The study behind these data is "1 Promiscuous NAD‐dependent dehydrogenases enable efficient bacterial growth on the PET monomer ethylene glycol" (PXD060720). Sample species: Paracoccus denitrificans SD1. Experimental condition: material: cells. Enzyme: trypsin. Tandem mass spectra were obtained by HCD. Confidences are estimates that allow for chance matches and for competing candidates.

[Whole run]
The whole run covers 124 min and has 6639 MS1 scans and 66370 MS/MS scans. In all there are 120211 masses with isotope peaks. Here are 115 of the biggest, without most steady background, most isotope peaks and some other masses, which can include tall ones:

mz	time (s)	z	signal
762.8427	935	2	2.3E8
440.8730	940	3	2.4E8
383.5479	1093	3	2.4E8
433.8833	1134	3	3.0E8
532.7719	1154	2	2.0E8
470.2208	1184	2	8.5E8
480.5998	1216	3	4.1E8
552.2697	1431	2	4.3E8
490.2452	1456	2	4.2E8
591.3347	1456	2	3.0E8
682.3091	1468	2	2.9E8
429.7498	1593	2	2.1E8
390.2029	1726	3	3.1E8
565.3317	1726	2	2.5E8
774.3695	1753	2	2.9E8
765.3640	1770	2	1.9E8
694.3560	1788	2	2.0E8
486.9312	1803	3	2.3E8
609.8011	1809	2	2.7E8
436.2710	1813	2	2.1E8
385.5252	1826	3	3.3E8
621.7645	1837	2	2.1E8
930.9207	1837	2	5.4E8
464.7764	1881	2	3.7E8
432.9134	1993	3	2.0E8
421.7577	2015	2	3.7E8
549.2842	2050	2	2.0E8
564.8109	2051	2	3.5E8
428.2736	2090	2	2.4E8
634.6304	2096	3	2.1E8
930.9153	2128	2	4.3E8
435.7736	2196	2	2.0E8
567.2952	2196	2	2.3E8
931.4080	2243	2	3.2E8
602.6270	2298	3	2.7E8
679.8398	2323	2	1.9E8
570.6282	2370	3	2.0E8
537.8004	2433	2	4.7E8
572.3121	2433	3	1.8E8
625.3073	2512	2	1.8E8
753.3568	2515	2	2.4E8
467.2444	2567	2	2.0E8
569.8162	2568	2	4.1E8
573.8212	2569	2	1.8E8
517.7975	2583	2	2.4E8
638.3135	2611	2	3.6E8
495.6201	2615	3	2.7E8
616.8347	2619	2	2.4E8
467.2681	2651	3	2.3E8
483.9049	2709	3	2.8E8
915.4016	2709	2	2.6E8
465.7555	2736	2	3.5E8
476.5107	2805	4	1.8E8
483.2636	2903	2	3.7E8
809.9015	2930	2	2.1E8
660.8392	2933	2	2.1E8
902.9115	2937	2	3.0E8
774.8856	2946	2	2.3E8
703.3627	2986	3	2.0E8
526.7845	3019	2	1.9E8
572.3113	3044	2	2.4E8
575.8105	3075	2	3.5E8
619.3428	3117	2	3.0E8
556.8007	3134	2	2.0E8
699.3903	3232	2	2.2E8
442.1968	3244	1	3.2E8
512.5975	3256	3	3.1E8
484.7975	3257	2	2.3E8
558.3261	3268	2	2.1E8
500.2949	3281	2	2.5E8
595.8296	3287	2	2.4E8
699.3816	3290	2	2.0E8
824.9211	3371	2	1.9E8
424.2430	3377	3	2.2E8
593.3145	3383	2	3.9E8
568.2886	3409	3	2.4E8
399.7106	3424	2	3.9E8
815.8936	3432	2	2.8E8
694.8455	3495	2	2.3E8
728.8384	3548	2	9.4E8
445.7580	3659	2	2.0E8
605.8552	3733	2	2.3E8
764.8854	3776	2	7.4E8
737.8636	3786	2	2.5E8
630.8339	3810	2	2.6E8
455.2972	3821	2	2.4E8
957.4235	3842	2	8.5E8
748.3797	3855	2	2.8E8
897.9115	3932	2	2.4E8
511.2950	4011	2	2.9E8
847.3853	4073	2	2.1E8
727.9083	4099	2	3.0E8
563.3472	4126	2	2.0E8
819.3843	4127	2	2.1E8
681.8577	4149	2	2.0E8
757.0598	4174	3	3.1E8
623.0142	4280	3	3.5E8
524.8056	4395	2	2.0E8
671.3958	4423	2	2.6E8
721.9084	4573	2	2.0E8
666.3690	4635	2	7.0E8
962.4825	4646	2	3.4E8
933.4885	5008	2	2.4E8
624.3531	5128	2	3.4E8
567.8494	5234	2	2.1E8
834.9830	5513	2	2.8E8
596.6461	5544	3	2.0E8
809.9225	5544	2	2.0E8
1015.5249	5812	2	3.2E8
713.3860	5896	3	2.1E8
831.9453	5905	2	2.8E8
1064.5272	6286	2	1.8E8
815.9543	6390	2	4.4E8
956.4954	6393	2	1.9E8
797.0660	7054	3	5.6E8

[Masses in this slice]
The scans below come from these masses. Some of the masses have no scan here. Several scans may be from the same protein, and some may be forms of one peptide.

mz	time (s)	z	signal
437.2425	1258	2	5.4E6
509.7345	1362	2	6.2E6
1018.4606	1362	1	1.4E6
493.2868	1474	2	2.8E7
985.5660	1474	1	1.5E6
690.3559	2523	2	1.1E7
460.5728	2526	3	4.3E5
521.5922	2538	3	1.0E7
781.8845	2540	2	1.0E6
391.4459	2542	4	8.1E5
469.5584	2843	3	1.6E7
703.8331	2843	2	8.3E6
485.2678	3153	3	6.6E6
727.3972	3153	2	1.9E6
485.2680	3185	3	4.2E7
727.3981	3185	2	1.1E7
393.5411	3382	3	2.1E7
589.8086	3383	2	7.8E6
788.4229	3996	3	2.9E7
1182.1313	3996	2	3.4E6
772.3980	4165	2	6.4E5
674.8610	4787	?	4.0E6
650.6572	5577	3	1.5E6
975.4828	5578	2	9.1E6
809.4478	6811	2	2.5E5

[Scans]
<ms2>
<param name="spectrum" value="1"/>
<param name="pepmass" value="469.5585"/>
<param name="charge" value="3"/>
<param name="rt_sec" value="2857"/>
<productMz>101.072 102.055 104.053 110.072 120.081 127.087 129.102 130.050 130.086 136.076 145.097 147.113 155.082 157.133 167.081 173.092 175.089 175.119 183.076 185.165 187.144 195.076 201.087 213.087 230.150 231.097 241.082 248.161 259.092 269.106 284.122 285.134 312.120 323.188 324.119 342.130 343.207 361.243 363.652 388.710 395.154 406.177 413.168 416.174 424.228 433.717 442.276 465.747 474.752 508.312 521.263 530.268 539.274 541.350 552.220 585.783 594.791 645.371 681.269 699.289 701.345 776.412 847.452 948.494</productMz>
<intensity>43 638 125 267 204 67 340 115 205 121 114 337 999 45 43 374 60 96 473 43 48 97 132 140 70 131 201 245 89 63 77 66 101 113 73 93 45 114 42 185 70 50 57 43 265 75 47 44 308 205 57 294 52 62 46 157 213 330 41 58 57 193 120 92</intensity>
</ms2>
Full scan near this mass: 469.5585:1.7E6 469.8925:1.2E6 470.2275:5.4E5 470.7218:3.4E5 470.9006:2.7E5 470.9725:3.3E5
Likeliest peptide: EAEETAMHFLTK, 99%
From: L-aspartate ABC transporter ATP-binding protein / L-glutamine ABC transporter ATP-binding protein / L-glutamate ABC transporter ATP-binding protein / L-asparagine ABC transporter ATP-binding protein (Pden_0796, A1B064)
Peaks accounted for:
mz,ion
102.055,a1
104.053,imm M
110.072,imm H
120.081,imm F
129.102,y1-18
130.086,y1-17
147.113,y1
173.092,a2
183.076,b2-18
201.087,b2
213.087,internal-ET-18
230.150,y2-18
231.097,internal-ET
241.082,internal-EE-18
248.161,y2
259.092,internal-EE
269.106,internal-MH
285.134,internal-HF
312.120,b3-18
323.188,y5(2+)
361.243,y3
388.710,y6(2+)
416.174,internal-MHF
424.228,y7(2+)
465.747,y8-18(2+)
474.752,y8(2+)
508.312,y4
530.268,y9-18(2+)
539.274,y9(2+)
594.791,y10-18(2+)
645.371,y5
776.412,y6
847.452,y7
948.494,y8

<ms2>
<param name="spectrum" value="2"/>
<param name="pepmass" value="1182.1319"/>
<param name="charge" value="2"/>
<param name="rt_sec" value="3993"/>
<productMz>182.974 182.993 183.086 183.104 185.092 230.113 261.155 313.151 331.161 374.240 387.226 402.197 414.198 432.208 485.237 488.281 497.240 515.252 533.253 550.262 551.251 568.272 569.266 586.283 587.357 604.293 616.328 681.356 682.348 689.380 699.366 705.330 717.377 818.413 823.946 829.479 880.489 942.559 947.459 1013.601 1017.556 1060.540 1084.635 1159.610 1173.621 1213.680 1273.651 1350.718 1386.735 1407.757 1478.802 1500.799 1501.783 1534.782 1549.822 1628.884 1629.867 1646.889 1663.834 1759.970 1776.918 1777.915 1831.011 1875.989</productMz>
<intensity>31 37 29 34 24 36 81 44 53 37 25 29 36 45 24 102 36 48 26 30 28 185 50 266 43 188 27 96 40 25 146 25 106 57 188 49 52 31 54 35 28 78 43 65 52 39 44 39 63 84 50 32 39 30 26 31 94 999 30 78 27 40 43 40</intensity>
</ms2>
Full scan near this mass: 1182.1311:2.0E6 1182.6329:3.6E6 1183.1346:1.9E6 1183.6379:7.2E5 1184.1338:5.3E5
Likeliest peptide: TTQTTAIPAAGHEAAIEIVNLNK, 99%
From: L-aspartate ABC transporter ATP-binding protein / L-glutamine ABC transporter ATP-binding protein / L-glutamate ABC transporter ATP-binding protein / L-asparagine ABC transporter ATP-binding protein (Pden_0796, A1B064)
Peaks accounted for:
mz,ion
185.092,b2-18
230.113,internal-TQ
261.155,y2
313.151,b3-18
331.161,b3
374.240,y3
387.226,internal-TTAI
402.197,internal-QTTA
414.198,b4-18
432.208,b4
488.281,y4
515.252,b5-18
533.253,b5
586.283,b6-18
587.357,y5
604.293,b6
689.380,a7
699.366,b7-18
717.377,b7
823.946,y16(2+)
829.479,y7
880.489,y17(2+)
942.559,y8
1013.601,y9
1084.635,y10
1173.621,prec-17(2+)
1213.680,y11
1407.757,y13
1478.802,y14
1534.782,b16
1549.822,y15
1628.884,y16-18
1629.867,y16-17
1646.889,y16
1663.834,b17
1759.970,y17
1776.918,b18
1777.915,b18 13C
1831.011,y18
1875.989,b19

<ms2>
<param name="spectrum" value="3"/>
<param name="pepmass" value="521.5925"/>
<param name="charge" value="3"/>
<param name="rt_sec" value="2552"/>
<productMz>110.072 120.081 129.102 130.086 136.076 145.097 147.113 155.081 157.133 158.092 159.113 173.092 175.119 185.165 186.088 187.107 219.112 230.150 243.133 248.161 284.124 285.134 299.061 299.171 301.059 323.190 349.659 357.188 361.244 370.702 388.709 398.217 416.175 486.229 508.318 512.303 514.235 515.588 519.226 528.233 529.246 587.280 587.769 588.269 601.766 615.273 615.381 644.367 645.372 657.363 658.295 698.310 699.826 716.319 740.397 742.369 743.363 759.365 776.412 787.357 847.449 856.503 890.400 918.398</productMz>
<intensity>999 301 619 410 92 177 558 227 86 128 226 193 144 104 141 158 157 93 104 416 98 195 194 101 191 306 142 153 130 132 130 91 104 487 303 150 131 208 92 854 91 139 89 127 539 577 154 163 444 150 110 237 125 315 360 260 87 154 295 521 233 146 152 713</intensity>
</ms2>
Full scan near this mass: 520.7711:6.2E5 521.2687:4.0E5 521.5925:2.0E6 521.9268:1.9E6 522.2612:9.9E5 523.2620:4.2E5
Relative to scan 1, the neutral mass is about 156.10 Da heavier. Recurring here: that scan's y2, y3, y4, y5, y5(2+), y6, y6(2+) and y7. Moved by the same mass: scan 1's b2 to 357.188 (b3 here).
Likeliest peptide: REAEETAMHFLTK, 99%
From: L-aspartate ABC transporter ATP-binding protein / L-glutamine ABC transporter ATP-binding protein / L-glutamate ABC transporter ATP-binding protein / L-asparagine ABC transporter ATP-binding protein (Pden_0796, A1B064)
Peaks accounted for:
mz,ion
110.072,imm H
120.081,imm F
129.102,y1-18
130.086,y1-17
145.097,internal-TA-28
147.113,y1
155.081,internal-TA-18
173.092,internal-TA
230.150,y2-18
248.161,y2
285.134,internal-HF
323.190,y5(2+)
349.659,b6-18(2+)
357.188,b3
361.244,y3
388.709,y6(2+)
398.217,internal-HFL
416.175,internal-MHF
486.229,b4
508.318,y4
515.588,prec-18(3+)
519.226,b9-18(2+)
528.233,b9(2+)
587.280,a5
601.766,b10(2+)
615.273,b5
645.372,y5
698.310,b6-18
699.826,b12-18(2+)
716.319,b6
759.365,a7
776.412,y6
787.357,b7
847.449,y7
890.400,a8
918.398,b8

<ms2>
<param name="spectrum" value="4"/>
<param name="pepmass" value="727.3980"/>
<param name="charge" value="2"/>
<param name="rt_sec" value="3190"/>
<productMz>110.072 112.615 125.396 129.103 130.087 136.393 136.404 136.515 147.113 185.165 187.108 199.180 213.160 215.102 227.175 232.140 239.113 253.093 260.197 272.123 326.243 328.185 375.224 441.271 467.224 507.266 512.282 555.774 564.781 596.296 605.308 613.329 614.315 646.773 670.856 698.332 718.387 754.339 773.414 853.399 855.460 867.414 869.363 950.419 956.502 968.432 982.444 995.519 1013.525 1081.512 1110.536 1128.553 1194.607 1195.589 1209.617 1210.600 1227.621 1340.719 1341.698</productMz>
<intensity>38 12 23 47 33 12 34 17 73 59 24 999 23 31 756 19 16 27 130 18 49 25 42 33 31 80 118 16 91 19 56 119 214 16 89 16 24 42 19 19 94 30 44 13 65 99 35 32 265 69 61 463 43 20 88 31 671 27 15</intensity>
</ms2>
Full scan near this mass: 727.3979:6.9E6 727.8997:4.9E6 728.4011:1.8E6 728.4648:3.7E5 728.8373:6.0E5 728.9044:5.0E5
Likeliest peptide: IIVDGTELTHDLK, 99%
From: L-aspartate ABC transporter ATP-binding protein / L-glutamine ABC transporter ATP-binding protein / L-glutamate ABC transporter ATP-binding protein / L-asparagine ABC transporter ATP-binding protein (Pden_0796, A1B064)
Peaks accounted for:
mz,ion
110.072,imm H
129.103,y1-18
130.087,y1-17
147.113,y1
185.165,internal-IV-28
187.108,internal-VD-28
199.180,a2
213.160,internal-IV
215.102,internal-VD
227.175,b2
239.113,internal-TH
253.093,internal-HD
260.197,y2
272.123,internal-VDG
326.243,b3
328.185,internal-IVD
375.224,y3
441.271,b4
467.224,internal-LTHD
507.266,y9(2+)
512.282,y4
555.774,y10-18(2+)
564.781,y10(2+)
605.308,y11-18(2+)
613.329,y5
614.315,y11(2+)
670.856,y12(2+)
718.387,prec-18(2+)
855.460,y7
956.502,y8
995.519,y9-18
1013.525,y9
1110.536,y10-18
1128.553,y10
1194.607,b11
1209.617,y11-18
1210.600,y11-17
1227.621,y11

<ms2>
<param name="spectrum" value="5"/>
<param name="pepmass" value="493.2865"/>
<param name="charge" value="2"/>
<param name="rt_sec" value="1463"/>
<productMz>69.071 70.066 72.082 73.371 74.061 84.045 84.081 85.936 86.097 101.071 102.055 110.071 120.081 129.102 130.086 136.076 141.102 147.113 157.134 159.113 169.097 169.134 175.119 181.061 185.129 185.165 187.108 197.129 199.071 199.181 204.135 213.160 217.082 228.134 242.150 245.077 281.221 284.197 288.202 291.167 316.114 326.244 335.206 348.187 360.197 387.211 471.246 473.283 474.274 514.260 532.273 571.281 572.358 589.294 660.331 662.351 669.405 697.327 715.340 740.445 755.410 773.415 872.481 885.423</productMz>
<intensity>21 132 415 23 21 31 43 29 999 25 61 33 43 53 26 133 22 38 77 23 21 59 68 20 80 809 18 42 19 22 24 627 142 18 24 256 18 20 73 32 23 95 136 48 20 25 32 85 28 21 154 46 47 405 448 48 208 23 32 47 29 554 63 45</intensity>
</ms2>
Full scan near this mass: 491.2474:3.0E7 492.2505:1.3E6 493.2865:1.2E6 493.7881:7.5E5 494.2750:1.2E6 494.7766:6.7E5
Likeliest peptide: IVIAGPSGSGK, 99%
From: L-aspartate ABC transporter ATP-binding protein / L-glutamine ABC transporter ATP-binding protein / L-glutamate ABC transporter ATP-binding protein / L-asparagine ABC transporter ATP-binding protein (Pden_0796, A1B064)
Peaks accounted for:
mz,ion
70.066,imm P
72.082,imm V
84.081,imm K-17
86.097,imm L/I
129.102,y1-18
130.086,y1-17
147.113,y1
157.134,internal-IA-28
185.129,internal-IA
185.165,a2
187.108,y2-17
204.135,y2
213.160,b2
242.150,internal-IAG
284.197,internal-VIA
291.167,y3
326.244,b3
348.187,y4
387.211,y9(2+)
514.260,y6-18
532.273,y6
571.281,y7-18
589.294,y7
660.331,y8
755.410,y9-18
773.415,y9
872.481,y10
Probable second peptide in the scan: DEAPVLNAR/2 at m/z 492.76, with y1 175.119, b2 245.077, b3 316.114, y3 360.197, y4 473.283, y6 669.405, y7 740.445

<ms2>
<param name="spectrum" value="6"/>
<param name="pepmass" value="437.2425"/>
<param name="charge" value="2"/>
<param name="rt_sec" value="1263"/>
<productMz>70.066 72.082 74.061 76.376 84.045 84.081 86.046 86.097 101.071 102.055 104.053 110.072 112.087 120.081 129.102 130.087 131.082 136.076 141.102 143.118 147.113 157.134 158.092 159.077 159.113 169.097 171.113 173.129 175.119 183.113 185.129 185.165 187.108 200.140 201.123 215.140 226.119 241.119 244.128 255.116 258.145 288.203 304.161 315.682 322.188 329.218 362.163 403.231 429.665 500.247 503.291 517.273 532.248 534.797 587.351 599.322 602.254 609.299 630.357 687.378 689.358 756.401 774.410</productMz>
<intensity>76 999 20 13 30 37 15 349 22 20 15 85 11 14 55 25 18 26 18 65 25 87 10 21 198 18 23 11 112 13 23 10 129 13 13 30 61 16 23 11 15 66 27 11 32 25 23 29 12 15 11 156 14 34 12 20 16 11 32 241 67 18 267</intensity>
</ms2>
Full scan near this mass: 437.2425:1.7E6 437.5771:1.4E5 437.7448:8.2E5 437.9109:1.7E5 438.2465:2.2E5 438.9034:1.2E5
Likeliest peptide: VSGINVER, 99%
From: Monosaccharide ABC transporter membrane protein, CUT2 family (Pden_1682, A1B2N5)
Peaks accounted for:
mz,ion
72.082,imm V
84.045,imm E-18
86.097,imm L/I
102.055,imm E
112.087,imm R-17
143.118,internal-GI-28
158.092,y1-17
159.113,a2
169.097,b2-18
171.113,internal-GI
175.119,y1
187.108,b2
226.119,b3-18
244.128,b3
258.145,internal-SGI
304.161,y2
315.682,y5(2+)
403.231,y3
500.247,y4-17
517.273,y4
630.357,y5
687.378,y6
756.401,y7-18
774.410,y7

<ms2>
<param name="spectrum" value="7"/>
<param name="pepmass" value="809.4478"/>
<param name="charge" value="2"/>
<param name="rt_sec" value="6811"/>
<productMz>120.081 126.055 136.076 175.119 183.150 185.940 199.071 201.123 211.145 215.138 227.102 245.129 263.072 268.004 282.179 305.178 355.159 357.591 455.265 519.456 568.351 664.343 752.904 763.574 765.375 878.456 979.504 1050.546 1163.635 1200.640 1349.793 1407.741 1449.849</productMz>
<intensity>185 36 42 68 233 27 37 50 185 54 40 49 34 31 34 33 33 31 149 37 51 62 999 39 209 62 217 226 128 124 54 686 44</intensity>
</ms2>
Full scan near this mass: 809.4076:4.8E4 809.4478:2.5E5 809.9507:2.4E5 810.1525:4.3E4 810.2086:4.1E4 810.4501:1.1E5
Likeliest peptide: IPPFIATLGMMVTAR, 99%
From: Monosaccharide ABC transporter membrane protein, CUT2 family (Pden_1682, A1B2N5)
Peaks accounted for:
mz,ion
120.081,imm F
175.119,y1
183.150,a2
201.123,internal-VT
211.145,b2
215.138,internal-TL
245.129,internal-PF
455.265,b4
568.351,b5
752.904,y14(2+)
765.375,y7
878.456,y8
979.504,y9
1050.546,y10
1163.635,y11
1407.741,y13

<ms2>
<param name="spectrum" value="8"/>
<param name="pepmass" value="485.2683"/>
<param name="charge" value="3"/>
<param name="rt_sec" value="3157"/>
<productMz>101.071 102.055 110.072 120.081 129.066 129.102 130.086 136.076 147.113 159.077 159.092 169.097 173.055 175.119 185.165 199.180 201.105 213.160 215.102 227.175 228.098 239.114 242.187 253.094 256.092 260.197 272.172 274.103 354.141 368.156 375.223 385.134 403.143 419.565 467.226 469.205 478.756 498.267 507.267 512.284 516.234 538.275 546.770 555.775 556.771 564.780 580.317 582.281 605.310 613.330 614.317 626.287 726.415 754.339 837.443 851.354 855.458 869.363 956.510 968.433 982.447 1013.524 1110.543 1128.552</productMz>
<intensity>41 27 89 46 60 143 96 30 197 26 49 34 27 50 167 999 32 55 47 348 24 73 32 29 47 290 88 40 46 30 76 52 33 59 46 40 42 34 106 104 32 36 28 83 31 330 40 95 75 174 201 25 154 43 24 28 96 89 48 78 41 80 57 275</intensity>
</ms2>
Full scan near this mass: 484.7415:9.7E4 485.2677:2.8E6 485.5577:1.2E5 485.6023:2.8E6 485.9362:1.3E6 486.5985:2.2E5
The same neutral mass as scan 4, in a different charge state. Recurring here: that scan's y5, y7, y8, y9, y9(2+), y10, y10(2+) and y11(2+).
Likeliest peptide: IIVDGTELTHDLK, 99%
From: L-aspartate ABC transporter ATP-binding protein / L-glutamine ABC transporter ATP-binding protein / L-glutamate ABC transporter ATP-binding protein / L-asparagine ABC transporter ATP-binding protein (Pden_0796, A1B064)
Peaks accounted for:
mz,ion
102.055,imm E
110.072,imm H
129.102,y1-18
130.086,y1-17
147.113,y1
159.077,internal-GT
173.055,internal-DG
185.165,internal-IV-28
199.180,a2
213.160,internal-IV
215.102,internal-VD
227.175,b2
239.114,internal-TH
242.187,y2-18
253.094,internal-HD
256.092,internal-DGT-18
260.197,y2
274.103,internal-DGT
354.141,internal-THD
375.223,y3
403.143,internal-DGTE
467.226,internal-LTHD
478.756,y8(2+)
507.267,y9(2+)
512.284,y4
555.775,y10-18(2+)
564.780,y10(2+)
605.310,y11-18(2+)
613.330,y5
614.317,y11(2+)
726.415,y6
837.443,y7-18
855.458,y7
956.510,y8
1013.524,y9
1110.543,y10-18
1128.552,y10

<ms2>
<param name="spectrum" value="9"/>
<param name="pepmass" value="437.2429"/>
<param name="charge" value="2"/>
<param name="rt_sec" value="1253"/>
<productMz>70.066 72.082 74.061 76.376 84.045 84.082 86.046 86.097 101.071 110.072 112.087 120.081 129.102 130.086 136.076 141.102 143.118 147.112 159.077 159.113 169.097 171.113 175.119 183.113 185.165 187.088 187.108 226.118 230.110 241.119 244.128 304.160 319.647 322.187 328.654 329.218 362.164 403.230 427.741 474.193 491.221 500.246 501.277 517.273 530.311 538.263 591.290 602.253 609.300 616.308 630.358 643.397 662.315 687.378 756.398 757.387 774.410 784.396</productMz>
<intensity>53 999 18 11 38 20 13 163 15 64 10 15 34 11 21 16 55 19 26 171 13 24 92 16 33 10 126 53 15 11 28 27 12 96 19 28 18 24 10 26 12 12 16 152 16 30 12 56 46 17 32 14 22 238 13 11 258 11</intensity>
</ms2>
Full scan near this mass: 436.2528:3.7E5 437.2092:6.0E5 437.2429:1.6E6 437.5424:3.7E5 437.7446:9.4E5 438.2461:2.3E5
The same precursor as scan 6 and at about the same time. Recurring here: scan 6's b3, y1, y2, y3, y4, y5, y6 and y7.
Likeliest peptide: VSGINVER, 99%
From: Monosaccharide ABC transporter membrane protein, CUT2 family (Pden_1682, A1B2N5)
Peaks accounted for:
mz,ion
72.082,imm V
84.045,imm E-18
86.097,imm L/I
112.087,imm R-17
143.118,internal-GI-28
159.113,a2
169.097,b2-18
171.113,internal-GI
175.119,y1
187.108,b2
226.118,b3-18
244.128,b3
304.160,y2
403.230,y3
500.246,y4-17
517.273,y4
630.358,y5
687.378,y6
756.398,y7-18
757.387,y7-17
774.410,y7

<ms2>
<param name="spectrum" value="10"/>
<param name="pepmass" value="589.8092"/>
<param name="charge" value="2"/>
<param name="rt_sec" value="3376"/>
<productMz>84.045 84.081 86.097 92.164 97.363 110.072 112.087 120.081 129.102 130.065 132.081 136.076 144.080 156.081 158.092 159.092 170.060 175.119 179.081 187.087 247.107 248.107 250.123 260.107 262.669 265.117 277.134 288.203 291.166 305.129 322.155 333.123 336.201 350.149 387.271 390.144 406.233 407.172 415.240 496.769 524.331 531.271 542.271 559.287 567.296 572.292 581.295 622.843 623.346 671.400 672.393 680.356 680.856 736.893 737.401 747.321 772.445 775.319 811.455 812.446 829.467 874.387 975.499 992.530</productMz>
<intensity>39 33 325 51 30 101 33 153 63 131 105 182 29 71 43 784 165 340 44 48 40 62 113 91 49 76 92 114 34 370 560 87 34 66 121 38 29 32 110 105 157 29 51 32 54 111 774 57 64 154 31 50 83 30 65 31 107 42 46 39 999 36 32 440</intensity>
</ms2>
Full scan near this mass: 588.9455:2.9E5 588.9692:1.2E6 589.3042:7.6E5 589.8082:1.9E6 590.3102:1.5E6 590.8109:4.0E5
Likeliest peptide: WYGTFHVLR, 99%
From: L-aspartate ABC transporter ATP-binding protein / L-glutamine ABC transporter ATP-binding protein / L-glutamate ABC transporter ATP-binding protein / L-asparagine ABC transporter ATP-binding protein (Pden_0796, A1B064)
Peaks accounted for:
mz,ion
86.097,imm L/I
110.072,imm H
112.087,imm R-17
120.081,imm F
136.076,imm Y
158.092,y1-17
159.092,imm W
175.119,y1
262.669,y4(2+)
288.203,y2
322.155,a2
336.201,y5(2+)
350.149,b2
387.271,y3
406.233,y7-18(2+)
407.172,b3
415.240,y7(2+)
496.769,y8(2+)
524.331,y4
581.295,prec-17(2+)
671.400,y5
772.445,y6
811.455,y7-18
812.446,y7-17
829.467,y7
975.499,y8-17
992.530,y8

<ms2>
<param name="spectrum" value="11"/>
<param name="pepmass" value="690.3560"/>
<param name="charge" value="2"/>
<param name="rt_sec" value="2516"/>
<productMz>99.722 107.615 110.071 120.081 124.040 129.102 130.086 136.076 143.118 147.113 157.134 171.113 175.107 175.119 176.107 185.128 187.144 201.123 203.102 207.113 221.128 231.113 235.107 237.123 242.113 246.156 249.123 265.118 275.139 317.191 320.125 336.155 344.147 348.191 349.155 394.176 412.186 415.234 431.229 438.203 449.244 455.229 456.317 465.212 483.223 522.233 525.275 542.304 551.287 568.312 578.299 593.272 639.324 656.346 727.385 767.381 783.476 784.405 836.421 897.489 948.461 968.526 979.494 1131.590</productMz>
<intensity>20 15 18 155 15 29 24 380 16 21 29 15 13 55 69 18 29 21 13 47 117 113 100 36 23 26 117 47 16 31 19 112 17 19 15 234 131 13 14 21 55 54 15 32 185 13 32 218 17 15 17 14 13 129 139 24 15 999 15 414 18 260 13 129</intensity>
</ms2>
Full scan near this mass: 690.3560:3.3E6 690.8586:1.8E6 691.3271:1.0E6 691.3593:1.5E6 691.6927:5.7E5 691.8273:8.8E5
Likeliest peptide: FTYAIGANPQAAR, 99%
From: Monosaccharide ABC transporter membrane protein, CUT2 family (Pden_1682, A1B2N5)
Peaks accounted for:
mz,ion
120.081,imm F
136.076,imm Y
143.118,internal-IG-28
157.134,internal-AI-28
171.113,internal-IG
175.119,y1
185.128,internal-AI
207.113,internal-YA-28
221.128,a2
231.113,b2-18
235.107,internal-YA
237.123,internal-TY-28
246.156,y2
249.123,b2
265.118,internal-TY
317.191,y3
336.155,internal-TYA
348.191,internal-YAI
394.176,b3-18
412.186,b3
449.244,y9(2+)
455.229,a4
465.212,b4-18
483.223,b4
525.275,y5-17
542.304,y5
578.299,b5-18
639.324,y6-17
656.346,y6
727.385,y7
767.381,y8-17
784.405,y8
897.489,y9
968.526,y10
1131.590,y11

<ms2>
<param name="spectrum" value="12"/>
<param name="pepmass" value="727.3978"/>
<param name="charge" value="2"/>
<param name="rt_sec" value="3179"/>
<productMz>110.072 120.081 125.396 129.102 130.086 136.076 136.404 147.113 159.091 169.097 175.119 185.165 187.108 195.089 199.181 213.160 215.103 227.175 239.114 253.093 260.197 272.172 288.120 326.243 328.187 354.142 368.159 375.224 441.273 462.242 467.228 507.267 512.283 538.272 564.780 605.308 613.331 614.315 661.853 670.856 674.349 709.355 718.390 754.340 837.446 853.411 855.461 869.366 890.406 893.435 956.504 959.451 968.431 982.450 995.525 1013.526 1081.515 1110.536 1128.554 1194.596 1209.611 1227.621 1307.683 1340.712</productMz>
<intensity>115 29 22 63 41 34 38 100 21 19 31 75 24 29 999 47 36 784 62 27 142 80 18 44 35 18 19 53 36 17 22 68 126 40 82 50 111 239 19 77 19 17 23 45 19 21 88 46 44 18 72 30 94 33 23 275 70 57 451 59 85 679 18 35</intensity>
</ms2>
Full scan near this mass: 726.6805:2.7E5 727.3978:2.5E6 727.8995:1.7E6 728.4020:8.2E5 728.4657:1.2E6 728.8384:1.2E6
Same precursor as scan 4 and at about the same time. Recurring here: that scan's y8, y9, y9(2+), y10, y10(2+), y11, y11(2+) and y12(2+).
Likeliest peptide: IIVDGTELTHDLK, 99%
From: L-aspartate ABC transporter ATP-binding protein / L-glutamine ABC transporter ATP-binding protein / L-glutamate ABC transporter ATP-binding protein / L-asparagine ABC transporter ATP-binding protein (Pden_0796, A1B064)
Peaks accounted for:
mz,ion
110.072,imm H
129.102,y1-18
130.086,y1-17
147.113,y1
185.165,internal-IV-28
187.108,internal-VD-28
199.181,a2
213.160,internal-IV
215.103,internal-VD
227.175,b2
239.114,internal-TH
253.093,internal-HD
260.197,y2
288.120,internal-GTE
326.243,b3
328.187,internal-IVD
354.142,internal-THD
375.224,y3
441.273,b4
467.228,internal-LTHD
507.267,y9(2+)
512.283,y4
564.780,y10(2+)
605.308,y11-18(2+)
613.331,y5
614.315,y11(2+)
661.853,y12-18(2+)
670.856,y12(2+)
718.390,prec-18(2+)
837.446,y7-18
855.461,y7
956.504,y8
995.525,y9-18
1013.526,y9
1110.536,y10-18
1128.554,y10
1194.596,b11
1209.611,y11-18
1227.621,y11
1307.683,b12
1340.712,y12

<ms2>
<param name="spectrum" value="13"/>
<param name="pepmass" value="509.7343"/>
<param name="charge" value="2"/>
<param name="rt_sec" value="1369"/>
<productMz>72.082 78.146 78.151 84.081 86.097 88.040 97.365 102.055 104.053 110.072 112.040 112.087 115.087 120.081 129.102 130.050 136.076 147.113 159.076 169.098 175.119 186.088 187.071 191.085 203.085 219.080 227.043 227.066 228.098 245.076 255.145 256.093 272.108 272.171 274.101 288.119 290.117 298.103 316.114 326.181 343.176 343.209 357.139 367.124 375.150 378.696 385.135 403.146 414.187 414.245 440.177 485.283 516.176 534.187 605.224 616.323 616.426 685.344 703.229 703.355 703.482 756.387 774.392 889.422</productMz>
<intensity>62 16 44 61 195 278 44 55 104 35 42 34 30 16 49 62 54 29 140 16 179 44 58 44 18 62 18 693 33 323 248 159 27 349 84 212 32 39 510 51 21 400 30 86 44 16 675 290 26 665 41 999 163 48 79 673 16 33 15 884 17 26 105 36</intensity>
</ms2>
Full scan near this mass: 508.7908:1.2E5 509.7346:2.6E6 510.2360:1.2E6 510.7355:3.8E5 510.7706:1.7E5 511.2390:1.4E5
Likeliest peptide: (ac)-SDASMAAAPR, 99%
From: Monosaccharide ABC transporter membrane protein, CUT2 family (Pden_1682, A1B2N5)
Peaks accounted for:
mz,ion
88.040,imm D
102.055,a1
104.053,imm M
112.087,imm R-17
130.050,b1
159.076,internal-AS
169.098,internal-AP
175.119,y1
187.071,internal-DA
191.085,internal-SM-28
203.085,internal-MA
219.080,internal-SM
227.066,b2-18
245.076,b2
255.145,y2-17
256.093,internal-DAS-18
272.108,internal-ASM-18
272.171,y2
274.101,internal-DAS
288.119,a3
290.117,internal-ASM
298.103,b3-18
316.114,b3
326.181,y3-17
343.176,y7-18(2+)
343.209,y3
375.150,a4
378.696,y8-18(2+)
385.135,b4-18
403.146,b4
414.245,y4
485.283,y5
516.176,b5-18
534.187,b5
605.224,b6
616.323,y6
685.344,y7-18
703.355,y7
756.387,y8-18
774.392,y8
889.422,y9

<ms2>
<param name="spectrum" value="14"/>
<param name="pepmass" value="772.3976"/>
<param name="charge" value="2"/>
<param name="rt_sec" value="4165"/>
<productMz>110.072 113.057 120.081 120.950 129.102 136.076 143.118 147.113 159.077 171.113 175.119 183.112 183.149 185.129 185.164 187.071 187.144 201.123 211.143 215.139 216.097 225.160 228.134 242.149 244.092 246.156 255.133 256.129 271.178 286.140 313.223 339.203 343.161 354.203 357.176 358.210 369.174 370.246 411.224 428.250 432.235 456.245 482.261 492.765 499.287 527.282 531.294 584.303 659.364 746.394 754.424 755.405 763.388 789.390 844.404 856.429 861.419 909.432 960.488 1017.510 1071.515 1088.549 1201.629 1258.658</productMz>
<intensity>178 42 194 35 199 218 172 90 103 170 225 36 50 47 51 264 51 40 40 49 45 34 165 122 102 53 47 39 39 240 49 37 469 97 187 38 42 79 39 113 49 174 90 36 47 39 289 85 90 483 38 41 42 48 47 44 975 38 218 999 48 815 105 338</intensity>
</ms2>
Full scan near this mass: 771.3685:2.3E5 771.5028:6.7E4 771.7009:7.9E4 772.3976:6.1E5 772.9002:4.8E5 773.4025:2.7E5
Likeliest peptide: AGVDLTLDDLDALGR, 35%
From: Dihydroxy-acid dehydratase (DI616_18640, A0A533I3B6), if the peptide is right
Peaks accounted for:
mz,ion
175.119,y1
228.134,b3
242.149,internal-ALG
343.161,b4
357.176,internal-DALG
428.250,a5
456.245,b5
531.294,y5
763.388,prec-18(2+)
1071.515,y10-17
1088.549,y10
1201.629,y11

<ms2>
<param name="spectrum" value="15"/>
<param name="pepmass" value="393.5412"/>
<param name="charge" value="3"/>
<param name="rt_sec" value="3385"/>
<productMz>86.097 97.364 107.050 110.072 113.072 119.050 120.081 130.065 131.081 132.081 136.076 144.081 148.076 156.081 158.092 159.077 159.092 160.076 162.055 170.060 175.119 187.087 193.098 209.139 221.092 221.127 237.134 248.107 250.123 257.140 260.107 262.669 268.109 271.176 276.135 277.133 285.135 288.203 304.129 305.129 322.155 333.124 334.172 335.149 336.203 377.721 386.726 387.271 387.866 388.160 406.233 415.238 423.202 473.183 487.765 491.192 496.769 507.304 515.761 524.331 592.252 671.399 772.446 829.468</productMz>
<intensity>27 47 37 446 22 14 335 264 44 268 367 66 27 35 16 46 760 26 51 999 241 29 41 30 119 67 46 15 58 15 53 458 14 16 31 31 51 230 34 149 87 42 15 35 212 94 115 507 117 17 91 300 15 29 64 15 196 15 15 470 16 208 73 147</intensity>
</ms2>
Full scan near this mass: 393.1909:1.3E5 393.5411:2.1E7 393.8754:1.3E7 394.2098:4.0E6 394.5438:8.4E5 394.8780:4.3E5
Same neutral mass as scan 10, in a different charge state and at about the same time. Shared peaks include that scan's y4, y4(2+), y5, y5(2+), y6, y7, y7(2+) and y8(2+).
Likeliest peptide: WYGTFHVLR, 99%
From: L-aspartate ABC transporter ATP-binding protein / L-glutamine ABC transporter ATP-binding protein / L-glutamate ABC transporter ATP-binding protein / L-asparagine ABC transporter ATP-binding protein (Pden_0796, A1B064)
Peaks accounted for:
mz,ion
86.097,imm L/I
110.072,imm H
120.081,imm F
131.081,internal-GT-28
136.076,imm Y
158.092,y1-17
159.077,internal-GT
159.092,imm W
175.119,y1
193.098,internal-YG-28
209.139,internal-HV-28
221.092,internal-YG
237.134,internal-HV
257.140,internal-FH-28
262.669,y4(2+)
271.176,y2-17
285.135,internal-FH
288.203,y2
322.155,a2
336.203,y5(2+)
377.721,y6-18(2+)
386.726,y6(2+)
387.271,y3
387.866,prec-17(3+)
406.233,y7-18(2+)
415.238,y7(2+)
487.765,y8-18(2+)
496.769,y8(2+)
507.304,y4-17
524.331,y4
671.399,y5
772.446,y6
829.468,y7

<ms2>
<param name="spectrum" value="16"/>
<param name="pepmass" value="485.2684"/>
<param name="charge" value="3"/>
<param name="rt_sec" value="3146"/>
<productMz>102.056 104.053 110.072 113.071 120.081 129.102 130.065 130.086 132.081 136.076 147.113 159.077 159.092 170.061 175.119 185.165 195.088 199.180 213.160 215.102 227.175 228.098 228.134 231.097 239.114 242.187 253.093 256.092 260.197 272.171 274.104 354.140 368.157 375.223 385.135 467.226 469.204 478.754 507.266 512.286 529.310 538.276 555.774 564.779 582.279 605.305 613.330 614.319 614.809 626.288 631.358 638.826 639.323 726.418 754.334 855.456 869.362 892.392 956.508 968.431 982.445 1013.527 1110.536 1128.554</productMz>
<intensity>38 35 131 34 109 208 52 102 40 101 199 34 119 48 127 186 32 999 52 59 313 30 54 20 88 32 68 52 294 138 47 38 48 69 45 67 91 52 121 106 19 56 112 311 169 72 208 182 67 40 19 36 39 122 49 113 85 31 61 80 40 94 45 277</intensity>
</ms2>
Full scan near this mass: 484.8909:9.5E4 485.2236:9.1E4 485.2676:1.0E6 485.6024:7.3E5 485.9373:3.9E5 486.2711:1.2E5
Same precursor as scan 8 and at about the same time. Shared peaks include scan 8's y7, y8, y8(2+), y9, y9(2+), y10, y10(2+) and y11(2+).
Likeliest peptide: IIVDGTELTHDLK, 99%
From: L-aspartate ABC transporter ATP-binding protein / L-glutamine ABC transporter ATP-binding protein / L-glutamate ABC transporter ATP-binding protein / L-asparagine ABC transporter ATP-binding protein (Pden_0796, A1B064)
Peaks accounted for:
mz,ion
102.056,imm E
110.072,imm H
129.102,y1-18
130.086,y1-17
147.113,y1
159.077,internal-GT
185.165,internal-IV-28
199.180,a2
213.160,internal-IV
215.102,internal-VD
227.175,b2
231.097,internal-TE
239.114,internal-TH
242.187,y2-18
253.093,internal-HD
256.092,internal-DGT-18
260.197,y2
274.104,internal-DGT
354.140,internal-THD
375.223,y3
467.226,internal-LTHD
478.754,y8(2+)
507.266,y9(2+)
512.286,y4
555.774,y10-18(2+)
564.779,y10(2+)
605.305,y11-18(2+)
613.330,y5
614.319,y11(2+)
726.418,y6
855.456,y7
956.508,y8
1013.527,y9
1110.536,y10-18
1128.554,y10

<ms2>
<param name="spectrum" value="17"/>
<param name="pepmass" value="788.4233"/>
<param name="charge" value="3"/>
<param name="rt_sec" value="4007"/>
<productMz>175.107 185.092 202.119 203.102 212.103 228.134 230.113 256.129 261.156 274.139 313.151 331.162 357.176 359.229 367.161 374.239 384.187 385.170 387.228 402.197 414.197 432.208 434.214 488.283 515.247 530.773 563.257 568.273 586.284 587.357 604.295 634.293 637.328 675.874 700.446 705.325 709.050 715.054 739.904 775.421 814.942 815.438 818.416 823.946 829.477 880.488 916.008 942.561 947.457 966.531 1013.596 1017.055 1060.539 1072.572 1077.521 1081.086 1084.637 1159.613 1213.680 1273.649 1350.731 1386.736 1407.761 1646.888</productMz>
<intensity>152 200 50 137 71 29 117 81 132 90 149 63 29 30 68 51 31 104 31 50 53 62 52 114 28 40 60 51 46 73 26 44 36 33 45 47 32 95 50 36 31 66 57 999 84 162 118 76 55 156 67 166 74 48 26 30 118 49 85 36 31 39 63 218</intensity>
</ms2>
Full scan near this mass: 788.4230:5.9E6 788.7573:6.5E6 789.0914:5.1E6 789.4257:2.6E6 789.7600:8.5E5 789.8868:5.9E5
The same neutral mass as scan 2, at another charge and at about the same time. The peaks in common include scan 2's y8, y9, y10, y11, y13, y16, y16(2+) and y17(2+).
Likeliest peptide: TTQTTAIPAAGHEAAIEIVNLNK, 99%
From: L-aspartate ABC transporter ATP-binding protein / L-glutamine ABC transporter ATP-binding protein / L-glutamate ABC transporter ATP-binding protein / L-asparagine ABC transporter ATP-binding protein (Pden_0796, A1B064)
Peaks accounted for:
mz,ion
175.107,a2
185.092,b2-18
202.119,internal-TQ-28
203.102,b2
212.103,internal-TQ-18
228.134,internal-NL
230.113,internal-TQ
256.129,internal-TTA-18
261.156,y2
274.139,internal-TTA
313.151,b3-18
331.162,b3
374.239,y3
402.197,internal-QTTA
414.197,b4-18
432.208,b4
434.214,internal-PAAGH
488.283,y4
515.247,b5-18
563.257,internal-PAAGHE
586.284,b6-18
587.357,y5
604.295,b6
675.874,y12(2+)
739.904,y14(2+)
775.421,y15(2+)
814.942,y16-18(2+)
815.438,y16-17(2+)
823.946,y16(2+)
829.477,y7
880.488,y17(2+)
916.008,y18(2+)
942.561,y8
966.531,y19(2+)
1013.596,y9
1017.055,y20(2+)
1072.572,y21-17(2+)
1081.086,y21(2+)
1084.637,y10
1213.680,y11
1350.731,y12
1407.761,y13
1646.888,y16

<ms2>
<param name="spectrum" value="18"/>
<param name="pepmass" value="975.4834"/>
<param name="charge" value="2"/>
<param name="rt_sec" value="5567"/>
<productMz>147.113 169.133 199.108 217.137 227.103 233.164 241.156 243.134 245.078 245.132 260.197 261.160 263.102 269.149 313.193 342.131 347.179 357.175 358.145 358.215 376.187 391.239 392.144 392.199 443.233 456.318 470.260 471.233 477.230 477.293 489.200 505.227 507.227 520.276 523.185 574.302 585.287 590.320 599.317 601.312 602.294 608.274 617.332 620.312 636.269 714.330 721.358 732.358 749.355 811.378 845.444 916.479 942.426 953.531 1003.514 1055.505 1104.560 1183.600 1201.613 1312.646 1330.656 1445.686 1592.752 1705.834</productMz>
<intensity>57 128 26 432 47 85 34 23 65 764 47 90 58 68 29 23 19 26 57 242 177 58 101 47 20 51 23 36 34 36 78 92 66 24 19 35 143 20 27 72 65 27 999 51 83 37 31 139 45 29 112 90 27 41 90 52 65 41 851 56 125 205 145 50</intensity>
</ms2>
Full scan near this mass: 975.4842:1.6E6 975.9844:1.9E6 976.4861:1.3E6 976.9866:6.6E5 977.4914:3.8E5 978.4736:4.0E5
Likeliest peptide: IMLFDEPTSALDPEMIK, 99%
From: L-aspartate ABC transporter ATP-binding protein / L-glutamine ABC transporter ATP-binding protein / L-glutamate ABC transporter ATP-binding protein / L-asparagine ABC transporter ATP-binding protein (Pden_0796, A1B064)
Peaks accounted for:
mz,ion
147.113,y1
199.108,internal-PT
217.137,a2
227.103,internal-EP
233.164,internal-LF-28
245.078,internal-DE
245.132,b2
260.197,y2
261.160,internal-LF
263.102,internal-FD
342.131,internal-DEP
357.175,internal-PTSA
358.145,internal-PEM
358.215,b3
376.187,internal-LFD
391.239,y3
392.144,internal-FDE
392.199,internal-MLF
470.260,internal-PTSAL
489.200,internal-FDEP
505.227,internal-LFDE
507.227,internal-MLFD
520.276,y4
585.287,internal-PTSALD
599.317,y5-18
601.312,y11(2+)
602.294,b5-18
617.332,y5
620.312,b5
721.358,a6
732.358,y6
749.355,b6
845.444,y7
916.479,y8
1003.514,y9
1104.560,y10
1183.600,y11-18
1201.613,y11
1312.646,y12-18
1330.656,y12
1445.686,y13
1592.752,y14
1705.834,y15

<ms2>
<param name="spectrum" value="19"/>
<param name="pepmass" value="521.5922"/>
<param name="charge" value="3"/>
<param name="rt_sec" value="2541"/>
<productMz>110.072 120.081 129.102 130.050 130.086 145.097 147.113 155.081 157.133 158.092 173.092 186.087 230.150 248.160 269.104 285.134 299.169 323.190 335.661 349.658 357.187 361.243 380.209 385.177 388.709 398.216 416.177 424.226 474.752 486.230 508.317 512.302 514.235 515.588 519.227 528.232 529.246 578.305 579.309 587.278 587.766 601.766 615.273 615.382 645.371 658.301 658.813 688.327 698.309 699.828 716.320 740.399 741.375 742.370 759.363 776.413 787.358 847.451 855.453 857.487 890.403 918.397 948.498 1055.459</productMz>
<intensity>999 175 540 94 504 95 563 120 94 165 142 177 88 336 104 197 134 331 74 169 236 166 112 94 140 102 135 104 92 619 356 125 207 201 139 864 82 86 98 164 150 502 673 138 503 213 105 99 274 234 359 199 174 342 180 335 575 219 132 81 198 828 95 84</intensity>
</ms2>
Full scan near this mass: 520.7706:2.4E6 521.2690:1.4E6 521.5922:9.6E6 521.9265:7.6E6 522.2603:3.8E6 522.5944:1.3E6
The same precursor as scan 3 and at about the same time. Recurring here: scan 3's y2, y3, y4, y5, y5(2+), y6, y6(2+) and y7.
Likeliest peptide: REAEETAMHFLTK, 99%
From: L-aspartate ABC transporter ATP-binding protein / L-glutamine ABC transporter ATP-binding protein / L-glutamate ABC transporter ATP-binding protein / L-asparagine ABC transporter ATP-binding protein (Pden_0796, A1B064)
Peaks accounted for:
mz,ion
110.072,imm H
120.081,imm F
129.102,y1-18
130.086,y1-17
145.097,internal-TA-28
147.113,y1
155.081,internal-TA-18
173.092,internal-TA
230.150,y2-18
248.160,y2
285.134,internal-HF
323.190,y5(2+)
349.658,b6-18(2+)
357.187,b3
361.243,y3
385.177,b7-18(2+)
388.709,y6(2+)
398.216,internal-HFL
416.177,internal-MHF
424.226,y7(2+)
474.752,y8(2+)
486.230,b4
508.317,y4
515.588,prec-18(3+)
519.227,b9-18(2+)
528.232,b9(2+)
587.278,a5
601.766,b10(2+)
615.273,b5
645.371,y5
658.301,b11(2+)
688.327,a6
698.309,b6-18
699.828,b12-18(2+)
716.320,b6
759.363,a7
776.413,y6
787.358,b7
847.451,y7
890.403,a8
918.397,b8
948.498,y8
1055.459,b9

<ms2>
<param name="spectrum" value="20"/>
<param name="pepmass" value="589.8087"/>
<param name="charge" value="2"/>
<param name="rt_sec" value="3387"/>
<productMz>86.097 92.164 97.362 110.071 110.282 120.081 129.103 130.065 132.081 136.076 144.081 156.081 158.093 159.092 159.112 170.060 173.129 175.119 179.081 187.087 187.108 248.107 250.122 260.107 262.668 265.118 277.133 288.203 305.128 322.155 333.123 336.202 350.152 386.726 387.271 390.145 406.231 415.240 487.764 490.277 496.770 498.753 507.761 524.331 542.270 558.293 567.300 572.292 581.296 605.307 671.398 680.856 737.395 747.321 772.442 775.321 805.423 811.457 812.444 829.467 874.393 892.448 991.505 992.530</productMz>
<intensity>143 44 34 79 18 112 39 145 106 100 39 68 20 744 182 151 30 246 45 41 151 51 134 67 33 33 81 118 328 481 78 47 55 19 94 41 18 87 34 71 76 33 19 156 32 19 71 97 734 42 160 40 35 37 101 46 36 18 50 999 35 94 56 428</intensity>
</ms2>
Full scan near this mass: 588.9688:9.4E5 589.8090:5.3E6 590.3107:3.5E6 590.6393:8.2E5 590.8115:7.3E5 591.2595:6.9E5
Same precursor as scan 10 and at about the same time. Recurring here: that scan's y4(2+), y5, y5(2+), y6, y7, y7(2+), y8 and y8(2+).
Likeliest peptide: WYGTFHVLR, 99%
From: L-aspartate ABC transporter ATP-binding protein / L-glutamine ABC transporter ATP-binding protein / L-glutamate ABC transporter ATP-binding protein / L-asparagine ABC transporter ATP-binding protein (Pden_0796, A1B064)
Peaks accounted for:
mz,ion
86.097,imm L/I
110.071,imm H
120.081,imm F
136.076,imm Y
158.093,y1-17
159.092,imm W
175.119,y1
262.668,y4(2+)
288.203,y2
322.155,a2
336.202,y5(2+)
350.152,b2
386.726,y6(2+)
387.271,y3
406.231,y7-18(2+)
415.240,y7(2+)
487.764,y8-18(2+)
496.770,y8(2+)
524.331,y4
581.296,prec-17(2+)
671.398,y5
772.442,y6
811.457,y7-18
812.444,y7-17
829.467,y7
992.530,y8
Probable second peptide in the scan: SVVSSLDFPAR/2 at m/z 589.31, with b2 187.108, y4 490.277, y5 605.307, y7 805.423, y8 892.448

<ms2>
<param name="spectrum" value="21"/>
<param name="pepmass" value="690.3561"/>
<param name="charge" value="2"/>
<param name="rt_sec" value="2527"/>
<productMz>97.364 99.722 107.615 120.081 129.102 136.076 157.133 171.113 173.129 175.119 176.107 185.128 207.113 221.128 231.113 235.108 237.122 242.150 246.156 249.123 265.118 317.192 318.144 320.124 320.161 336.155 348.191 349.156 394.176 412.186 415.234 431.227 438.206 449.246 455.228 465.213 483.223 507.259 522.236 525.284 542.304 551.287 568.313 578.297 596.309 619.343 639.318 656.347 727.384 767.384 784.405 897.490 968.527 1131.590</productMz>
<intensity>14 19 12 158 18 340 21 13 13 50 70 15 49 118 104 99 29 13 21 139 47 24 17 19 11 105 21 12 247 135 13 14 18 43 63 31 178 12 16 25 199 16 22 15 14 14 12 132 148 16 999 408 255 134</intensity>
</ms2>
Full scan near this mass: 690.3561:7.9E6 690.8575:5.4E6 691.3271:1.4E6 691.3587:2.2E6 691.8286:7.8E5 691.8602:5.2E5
The same precursor as scan 11 and at about the same time. The peaks in common include scan 11's y5, y6, y7, y8, y9, y9(2+), y10 and y11.
Likeliest peptide: FTYAIGANPQAAR, 99%
From: Monosaccharide ABC transporter membrane protein, CUT2 family (Pden_1682, A1B2N5)
Peaks accounted for:
mz,ion
120.081,imm F
136.076,imm Y
157.133,internal-AI-28
171.113,internal-IG
175.119,y1
185.128,internal-AI
207.113,internal-YA-28
221.128,a2
231.113,b2-18
235.108,internal-YA
237.122,internal-TY-28
242.150,internal-AIG
246.156,y2
249.123,b2
265.118,internal-TY
317.192,y3
318.144,internal-TYA-18
320.161,y6-17(2+)
336.155,internal-TYA
348.191,internal-YAI
394.176,b3-18
412.186,b3
449.246,y9(2+)
455.228,a4
465.213,b4-18
483.223,b4
542.304,y5
568.313,a5
578.297,b5-18
596.309,b5
639.318,y6-17
656.347,y6
727.384,y7
767.384,y8-17
784.405,y8
897.490,y9
968.527,y10
1131.590,y11

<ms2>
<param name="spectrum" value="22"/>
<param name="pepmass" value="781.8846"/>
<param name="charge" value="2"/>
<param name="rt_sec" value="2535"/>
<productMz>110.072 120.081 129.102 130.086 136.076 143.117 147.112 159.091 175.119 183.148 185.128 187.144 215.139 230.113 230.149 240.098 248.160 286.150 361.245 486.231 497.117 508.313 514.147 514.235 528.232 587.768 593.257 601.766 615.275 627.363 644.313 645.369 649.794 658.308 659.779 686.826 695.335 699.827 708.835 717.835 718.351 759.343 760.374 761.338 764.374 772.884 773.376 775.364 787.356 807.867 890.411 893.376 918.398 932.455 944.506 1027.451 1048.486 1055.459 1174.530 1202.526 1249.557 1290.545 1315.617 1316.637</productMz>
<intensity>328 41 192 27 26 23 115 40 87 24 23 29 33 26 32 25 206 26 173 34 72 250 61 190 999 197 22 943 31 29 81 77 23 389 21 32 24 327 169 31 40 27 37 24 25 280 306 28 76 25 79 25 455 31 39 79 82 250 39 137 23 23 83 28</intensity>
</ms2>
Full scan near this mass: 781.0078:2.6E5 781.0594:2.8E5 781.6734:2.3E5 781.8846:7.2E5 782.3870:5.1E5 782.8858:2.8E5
The same neutral mass as scan 19, in a different charge state and at about the same time. The peaks in common include scan 19's b9(2+), b10(2+), b11(2+), y1, y2, y3, y4 and y5.
Likeliest peptide: REAEETAMHFLTK, 99%
From: L-aspartate ABC transporter ATP-binding protein / L-glutamine ABC transporter ATP-binding protein / L-glutamate ABC transporter ATP-binding protein / L-asparagine ABC transporter ATP-binding protein (Pden_0796, A1B064)
Peaks accounted for:
mz,ion
110.072,imm H
120.081,imm F
129.102,y1-18
130.086,y1-17
147.112,y1
187.144,internal-LT-28
215.139,internal-LT
230.149,y2-18
248.160,y2
286.150,b2
361.245,y3
486.231,b4
508.313,y4
528.232,b9(2+)
593.257,b10-17(2+)
601.766,b10(2+)
615.275,b5
627.363,y5-18
645.369,y5
649.794,b11-17(2+)
658.308,b11(2+)
699.827,b12-18(2+)
708.835,b12(2+)
772.884,prec-18(2+)
773.376,prec-17(2+)
787.356,b7
918.398,b8
1055.459,b9
1174.530,a10
1202.526,b10
1315.617,b11

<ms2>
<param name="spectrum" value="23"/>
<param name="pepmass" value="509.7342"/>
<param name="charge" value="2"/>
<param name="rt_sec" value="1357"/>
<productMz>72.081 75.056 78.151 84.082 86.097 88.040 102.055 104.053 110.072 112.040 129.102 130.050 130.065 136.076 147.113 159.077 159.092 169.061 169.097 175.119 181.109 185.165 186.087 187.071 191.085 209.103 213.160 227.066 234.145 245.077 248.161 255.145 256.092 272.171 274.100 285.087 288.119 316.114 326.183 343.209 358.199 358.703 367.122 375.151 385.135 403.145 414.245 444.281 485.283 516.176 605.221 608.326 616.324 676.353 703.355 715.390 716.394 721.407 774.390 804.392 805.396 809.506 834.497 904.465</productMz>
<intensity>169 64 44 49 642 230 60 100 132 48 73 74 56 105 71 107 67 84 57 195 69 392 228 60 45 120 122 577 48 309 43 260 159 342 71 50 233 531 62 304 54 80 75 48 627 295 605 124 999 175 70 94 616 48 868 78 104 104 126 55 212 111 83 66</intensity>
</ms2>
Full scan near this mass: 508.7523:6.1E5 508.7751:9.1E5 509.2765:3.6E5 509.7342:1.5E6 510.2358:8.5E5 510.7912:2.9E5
Same precursor as scan 13 and at about the same time. Shared peaks include scan 13's y1, y2, y3, y4, y5, y6, y7 and y8.
Likeliest peptide: (ac)-SDASMAAAPR, 99%
From: Monosaccharide ABC transporter membrane protein, CUT2 family (Pden_1682, A1B2N5)
Peaks accounted for:
mz,ion
88.040,imm D
102.055,a1
104.053,imm M
130.050,b1
159.077,internal-AS
169.097,internal-AP
175.119,y1
187.071,internal-DA
227.066,b2-18
245.077,b2
255.145,y2-17
272.171,y2
288.119,a3
316.114,b3
326.183,y3-17
343.209,y3
375.151,a4
385.135,b4-18
403.145,b4
414.245,y4
485.283,y5
516.176,b5-18
605.221,b6
616.324,y6
703.355,y7
774.390,y8

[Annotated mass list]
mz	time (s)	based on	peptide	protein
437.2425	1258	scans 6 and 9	VSGINVER	Monosaccharide ABC transporter membrane protein, CUT2 family (A1B2N5)
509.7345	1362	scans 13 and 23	(ac)-SDASMAAAPR	Monosaccharide ABC transporter membrane protein, CUT2 family (A1B2N5)
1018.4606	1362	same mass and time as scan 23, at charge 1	(ac)-SDASMAAAPR	Monosaccharide ABC transporter membrane protein, CUT2 family (A1B2N5)
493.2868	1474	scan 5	IVIAGPSGSGK	L-aspartate ABC transporter ATP-binding protein / L-glutamine ABC transporter ATP-binding protein / L-glutamate ABC transporter ATP-binding protein / L-asparagine ABC transporter ATP-binding protein (A1B064)
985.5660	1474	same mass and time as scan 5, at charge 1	IVIAGPSGSGK	L-aspartate ABC transporter ATP-binding protein / L-glutamine ABC transporter ATP-binding protein / L-glutamate ABC transporter ATP-binding protein / L-asparagine ABC transporter ATP-binding protein (A1B064)
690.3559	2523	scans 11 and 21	FTYAIGANPQAAR	Monosaccharide ABC transporter membrane protein, CUT2 family (A1B2N5)
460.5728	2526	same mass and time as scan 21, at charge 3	FTYAIGANPQAAR	Monosaccharide ABC transporter membrane protein, CUT2 family (A1B2N5)
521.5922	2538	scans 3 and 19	REAEETAMHFLTK	L-aspartate ABC transporter ATP-binding protein / L-glutamine ABC transporter ATP-binding protein / L-glutamate ABC transporter ATP-binding protein / L-asparagine ABC transporter ATP-binding protein (A1B064)
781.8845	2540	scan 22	REAEETAMHFLTK	L-aspartate ABC transporter ATP-binding protein / L-glutamine ABC transporter ATP-binding protein / L-glutamate ABC transporter ATP-binding protein / L-asparagine ABC transporter ATP-binding protein (A1B064)
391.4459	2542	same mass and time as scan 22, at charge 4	REAEETAMHFLTK	L-aspartate ABC transporter ATP-binding protein / L-glutamine ABC transporter ATP-binding protein / L-glutamate ABC transporter ATP-binding protein / L-asparagine ABC transporter ATP-binding protein (A1B064)
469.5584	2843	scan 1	EAEETAMHFLTK	L-aspartate ABC transporter ATP-binding protein / L-glutamine ABC transporter ATP-binding protein / L-glutamate ABC transporter ATP-binding protein / L-asparagine ABC transporter ATP-binding protein (A1B064)
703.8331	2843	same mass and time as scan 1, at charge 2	EAEETAMHFLTK	L-aspartate ABC transporter ATP-binding protein / L-glutamine ABC transporter ATP-binding protein / L-glutamate ABC transporter ATP-binding protein / L-asparagine ABC transporter ATP-binding protein (A1B064)
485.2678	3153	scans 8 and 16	IIVDGTELTHDLK	L-aspartate ABC transporter ATP-binding protein / L-glutamine ABC transporter ATP-binding protein / L-glutamate ABC transporter ATP-binding protein / L-asparagine ABC transporter ATP-binding protein (A1B064)
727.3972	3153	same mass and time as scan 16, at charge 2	IIVDGTELTHDLK	L-aspartate ABC transporter ATP-binding protein / L-glutamine ABC transporter ATP-binding protein / L-glutamate ABC transporter ATP-binding protein / L-asparagine ABC transporter ATP-binding protein (A1B064)
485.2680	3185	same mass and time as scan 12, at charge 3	IIVDGTELTHDLK	L-aspartate ABC transporter ATP-binding protein / L-glutamine ABC transporter ATP-binding protein / L-glutamate ABC transporter ATP-binding protein / L-asparagine ABC transporter ATP-binding protein (A1B064)
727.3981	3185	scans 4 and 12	IIVDGTELTHDLK	L-aspartate ABC transporter ATP-binding protein / L-glutamine ABC transporter ATP-binding protein / L-glutamate ABC transporter ATP-binding protein / L-asparagine ABC transporter ATP-binding protein (A1B064)
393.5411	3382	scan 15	WYGTFHVLR	L-aspartate ABC transporter ATP-binding protein / L-glutamine ABC transporter ATP-binding protein / L-glutamate ABC transporter ATP-binding protein / L-asparagine ABC transporter ATP-binding protein (A1B064)
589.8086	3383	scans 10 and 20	WYGTFHVLR	L-aspartate ABC transporter ATP-binding protein / L-glutamine ABC transporter ATP-binding protein / L-glutamate ABC transporter ATP-binding protein / L-asparagine ABC transporter ATP-binding protein (A1B064)
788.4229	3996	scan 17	TTQTTAIPAAGHEAAIEIVNLNK	L-aspartate ABC transporter ATP-binding protein / L-glutamine ABC transporter ATP-binding protein / L-glutamate ABC transporter ATP-binding protein / L-asparagine ABC transporter ATP-binding protein (A1B064)
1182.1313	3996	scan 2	TTQTTAIPAAGHEAAIEIVNLNK	L-aspartate ABC transporter ATP-binding protein / L-glutamine ABC transporter ATP-binding protein / L-glutamate ABC transporter ATP-binding protein / L-asparagine ABC transporter ATP-binding protein (A1B064)
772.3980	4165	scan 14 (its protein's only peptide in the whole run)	AGVDLTLDDLDALGR (only a guess)	Dihydroxy-acid dehydratase (A0A533I3B6), if the peptide is right (rests on one peptide)
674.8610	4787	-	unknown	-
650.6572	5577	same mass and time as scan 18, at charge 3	IMLFDEPTSALDPEMIK	L-aspartate ABC transporter ATP-binding protein / L-glutamine ABC transporter ATP-binding protein / L-glutamate ABC transporter ATP-binding protein / L-asparagine ABC transporter ATP-binding protein (A1B064)
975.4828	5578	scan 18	IMLFDEPTSALDPEMIK	L-aspartate ABC transporter ATP-binding protein / L-glutamine ABC transporter ATP-binding protein / L-glutamate ABC transporter ATP-binding protein / L-asparagine ABC transporter ATP-binding protein (A1B064)
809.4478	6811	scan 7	IPPFIATLGMMVTAR	Monosaccharide ABC transporter membrane protein, CUT2 family (A1B2N5)

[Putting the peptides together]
- Scans 1, 2, 3, 4, 5, 8, 10, 12, 15, 16, 17, 18, 19, 20 and 22: 7 peptides of L-aspartate ABC transporter ATP-binding protein / L-glutamine ABC transporter ATP-binding protein / L-glutamate ABC transporter ATP-binding protein / L-asparagine ABC transporter ATP-binding protein (Pden_0796, A1B064). These scans cover residues 2-33, 45-55, 73-85, 126-138 and 172-188 of its 257 residues.
- Scans 6, 7, 9, 11, 13, 21 and 23: 4 peptides of Monosaccharide ABC transporter membrane protein, CUT2 family (Pden_1682, A1B2N5). These scans cover residues 2-11, 142-156 and 207-227 of its 336 residues.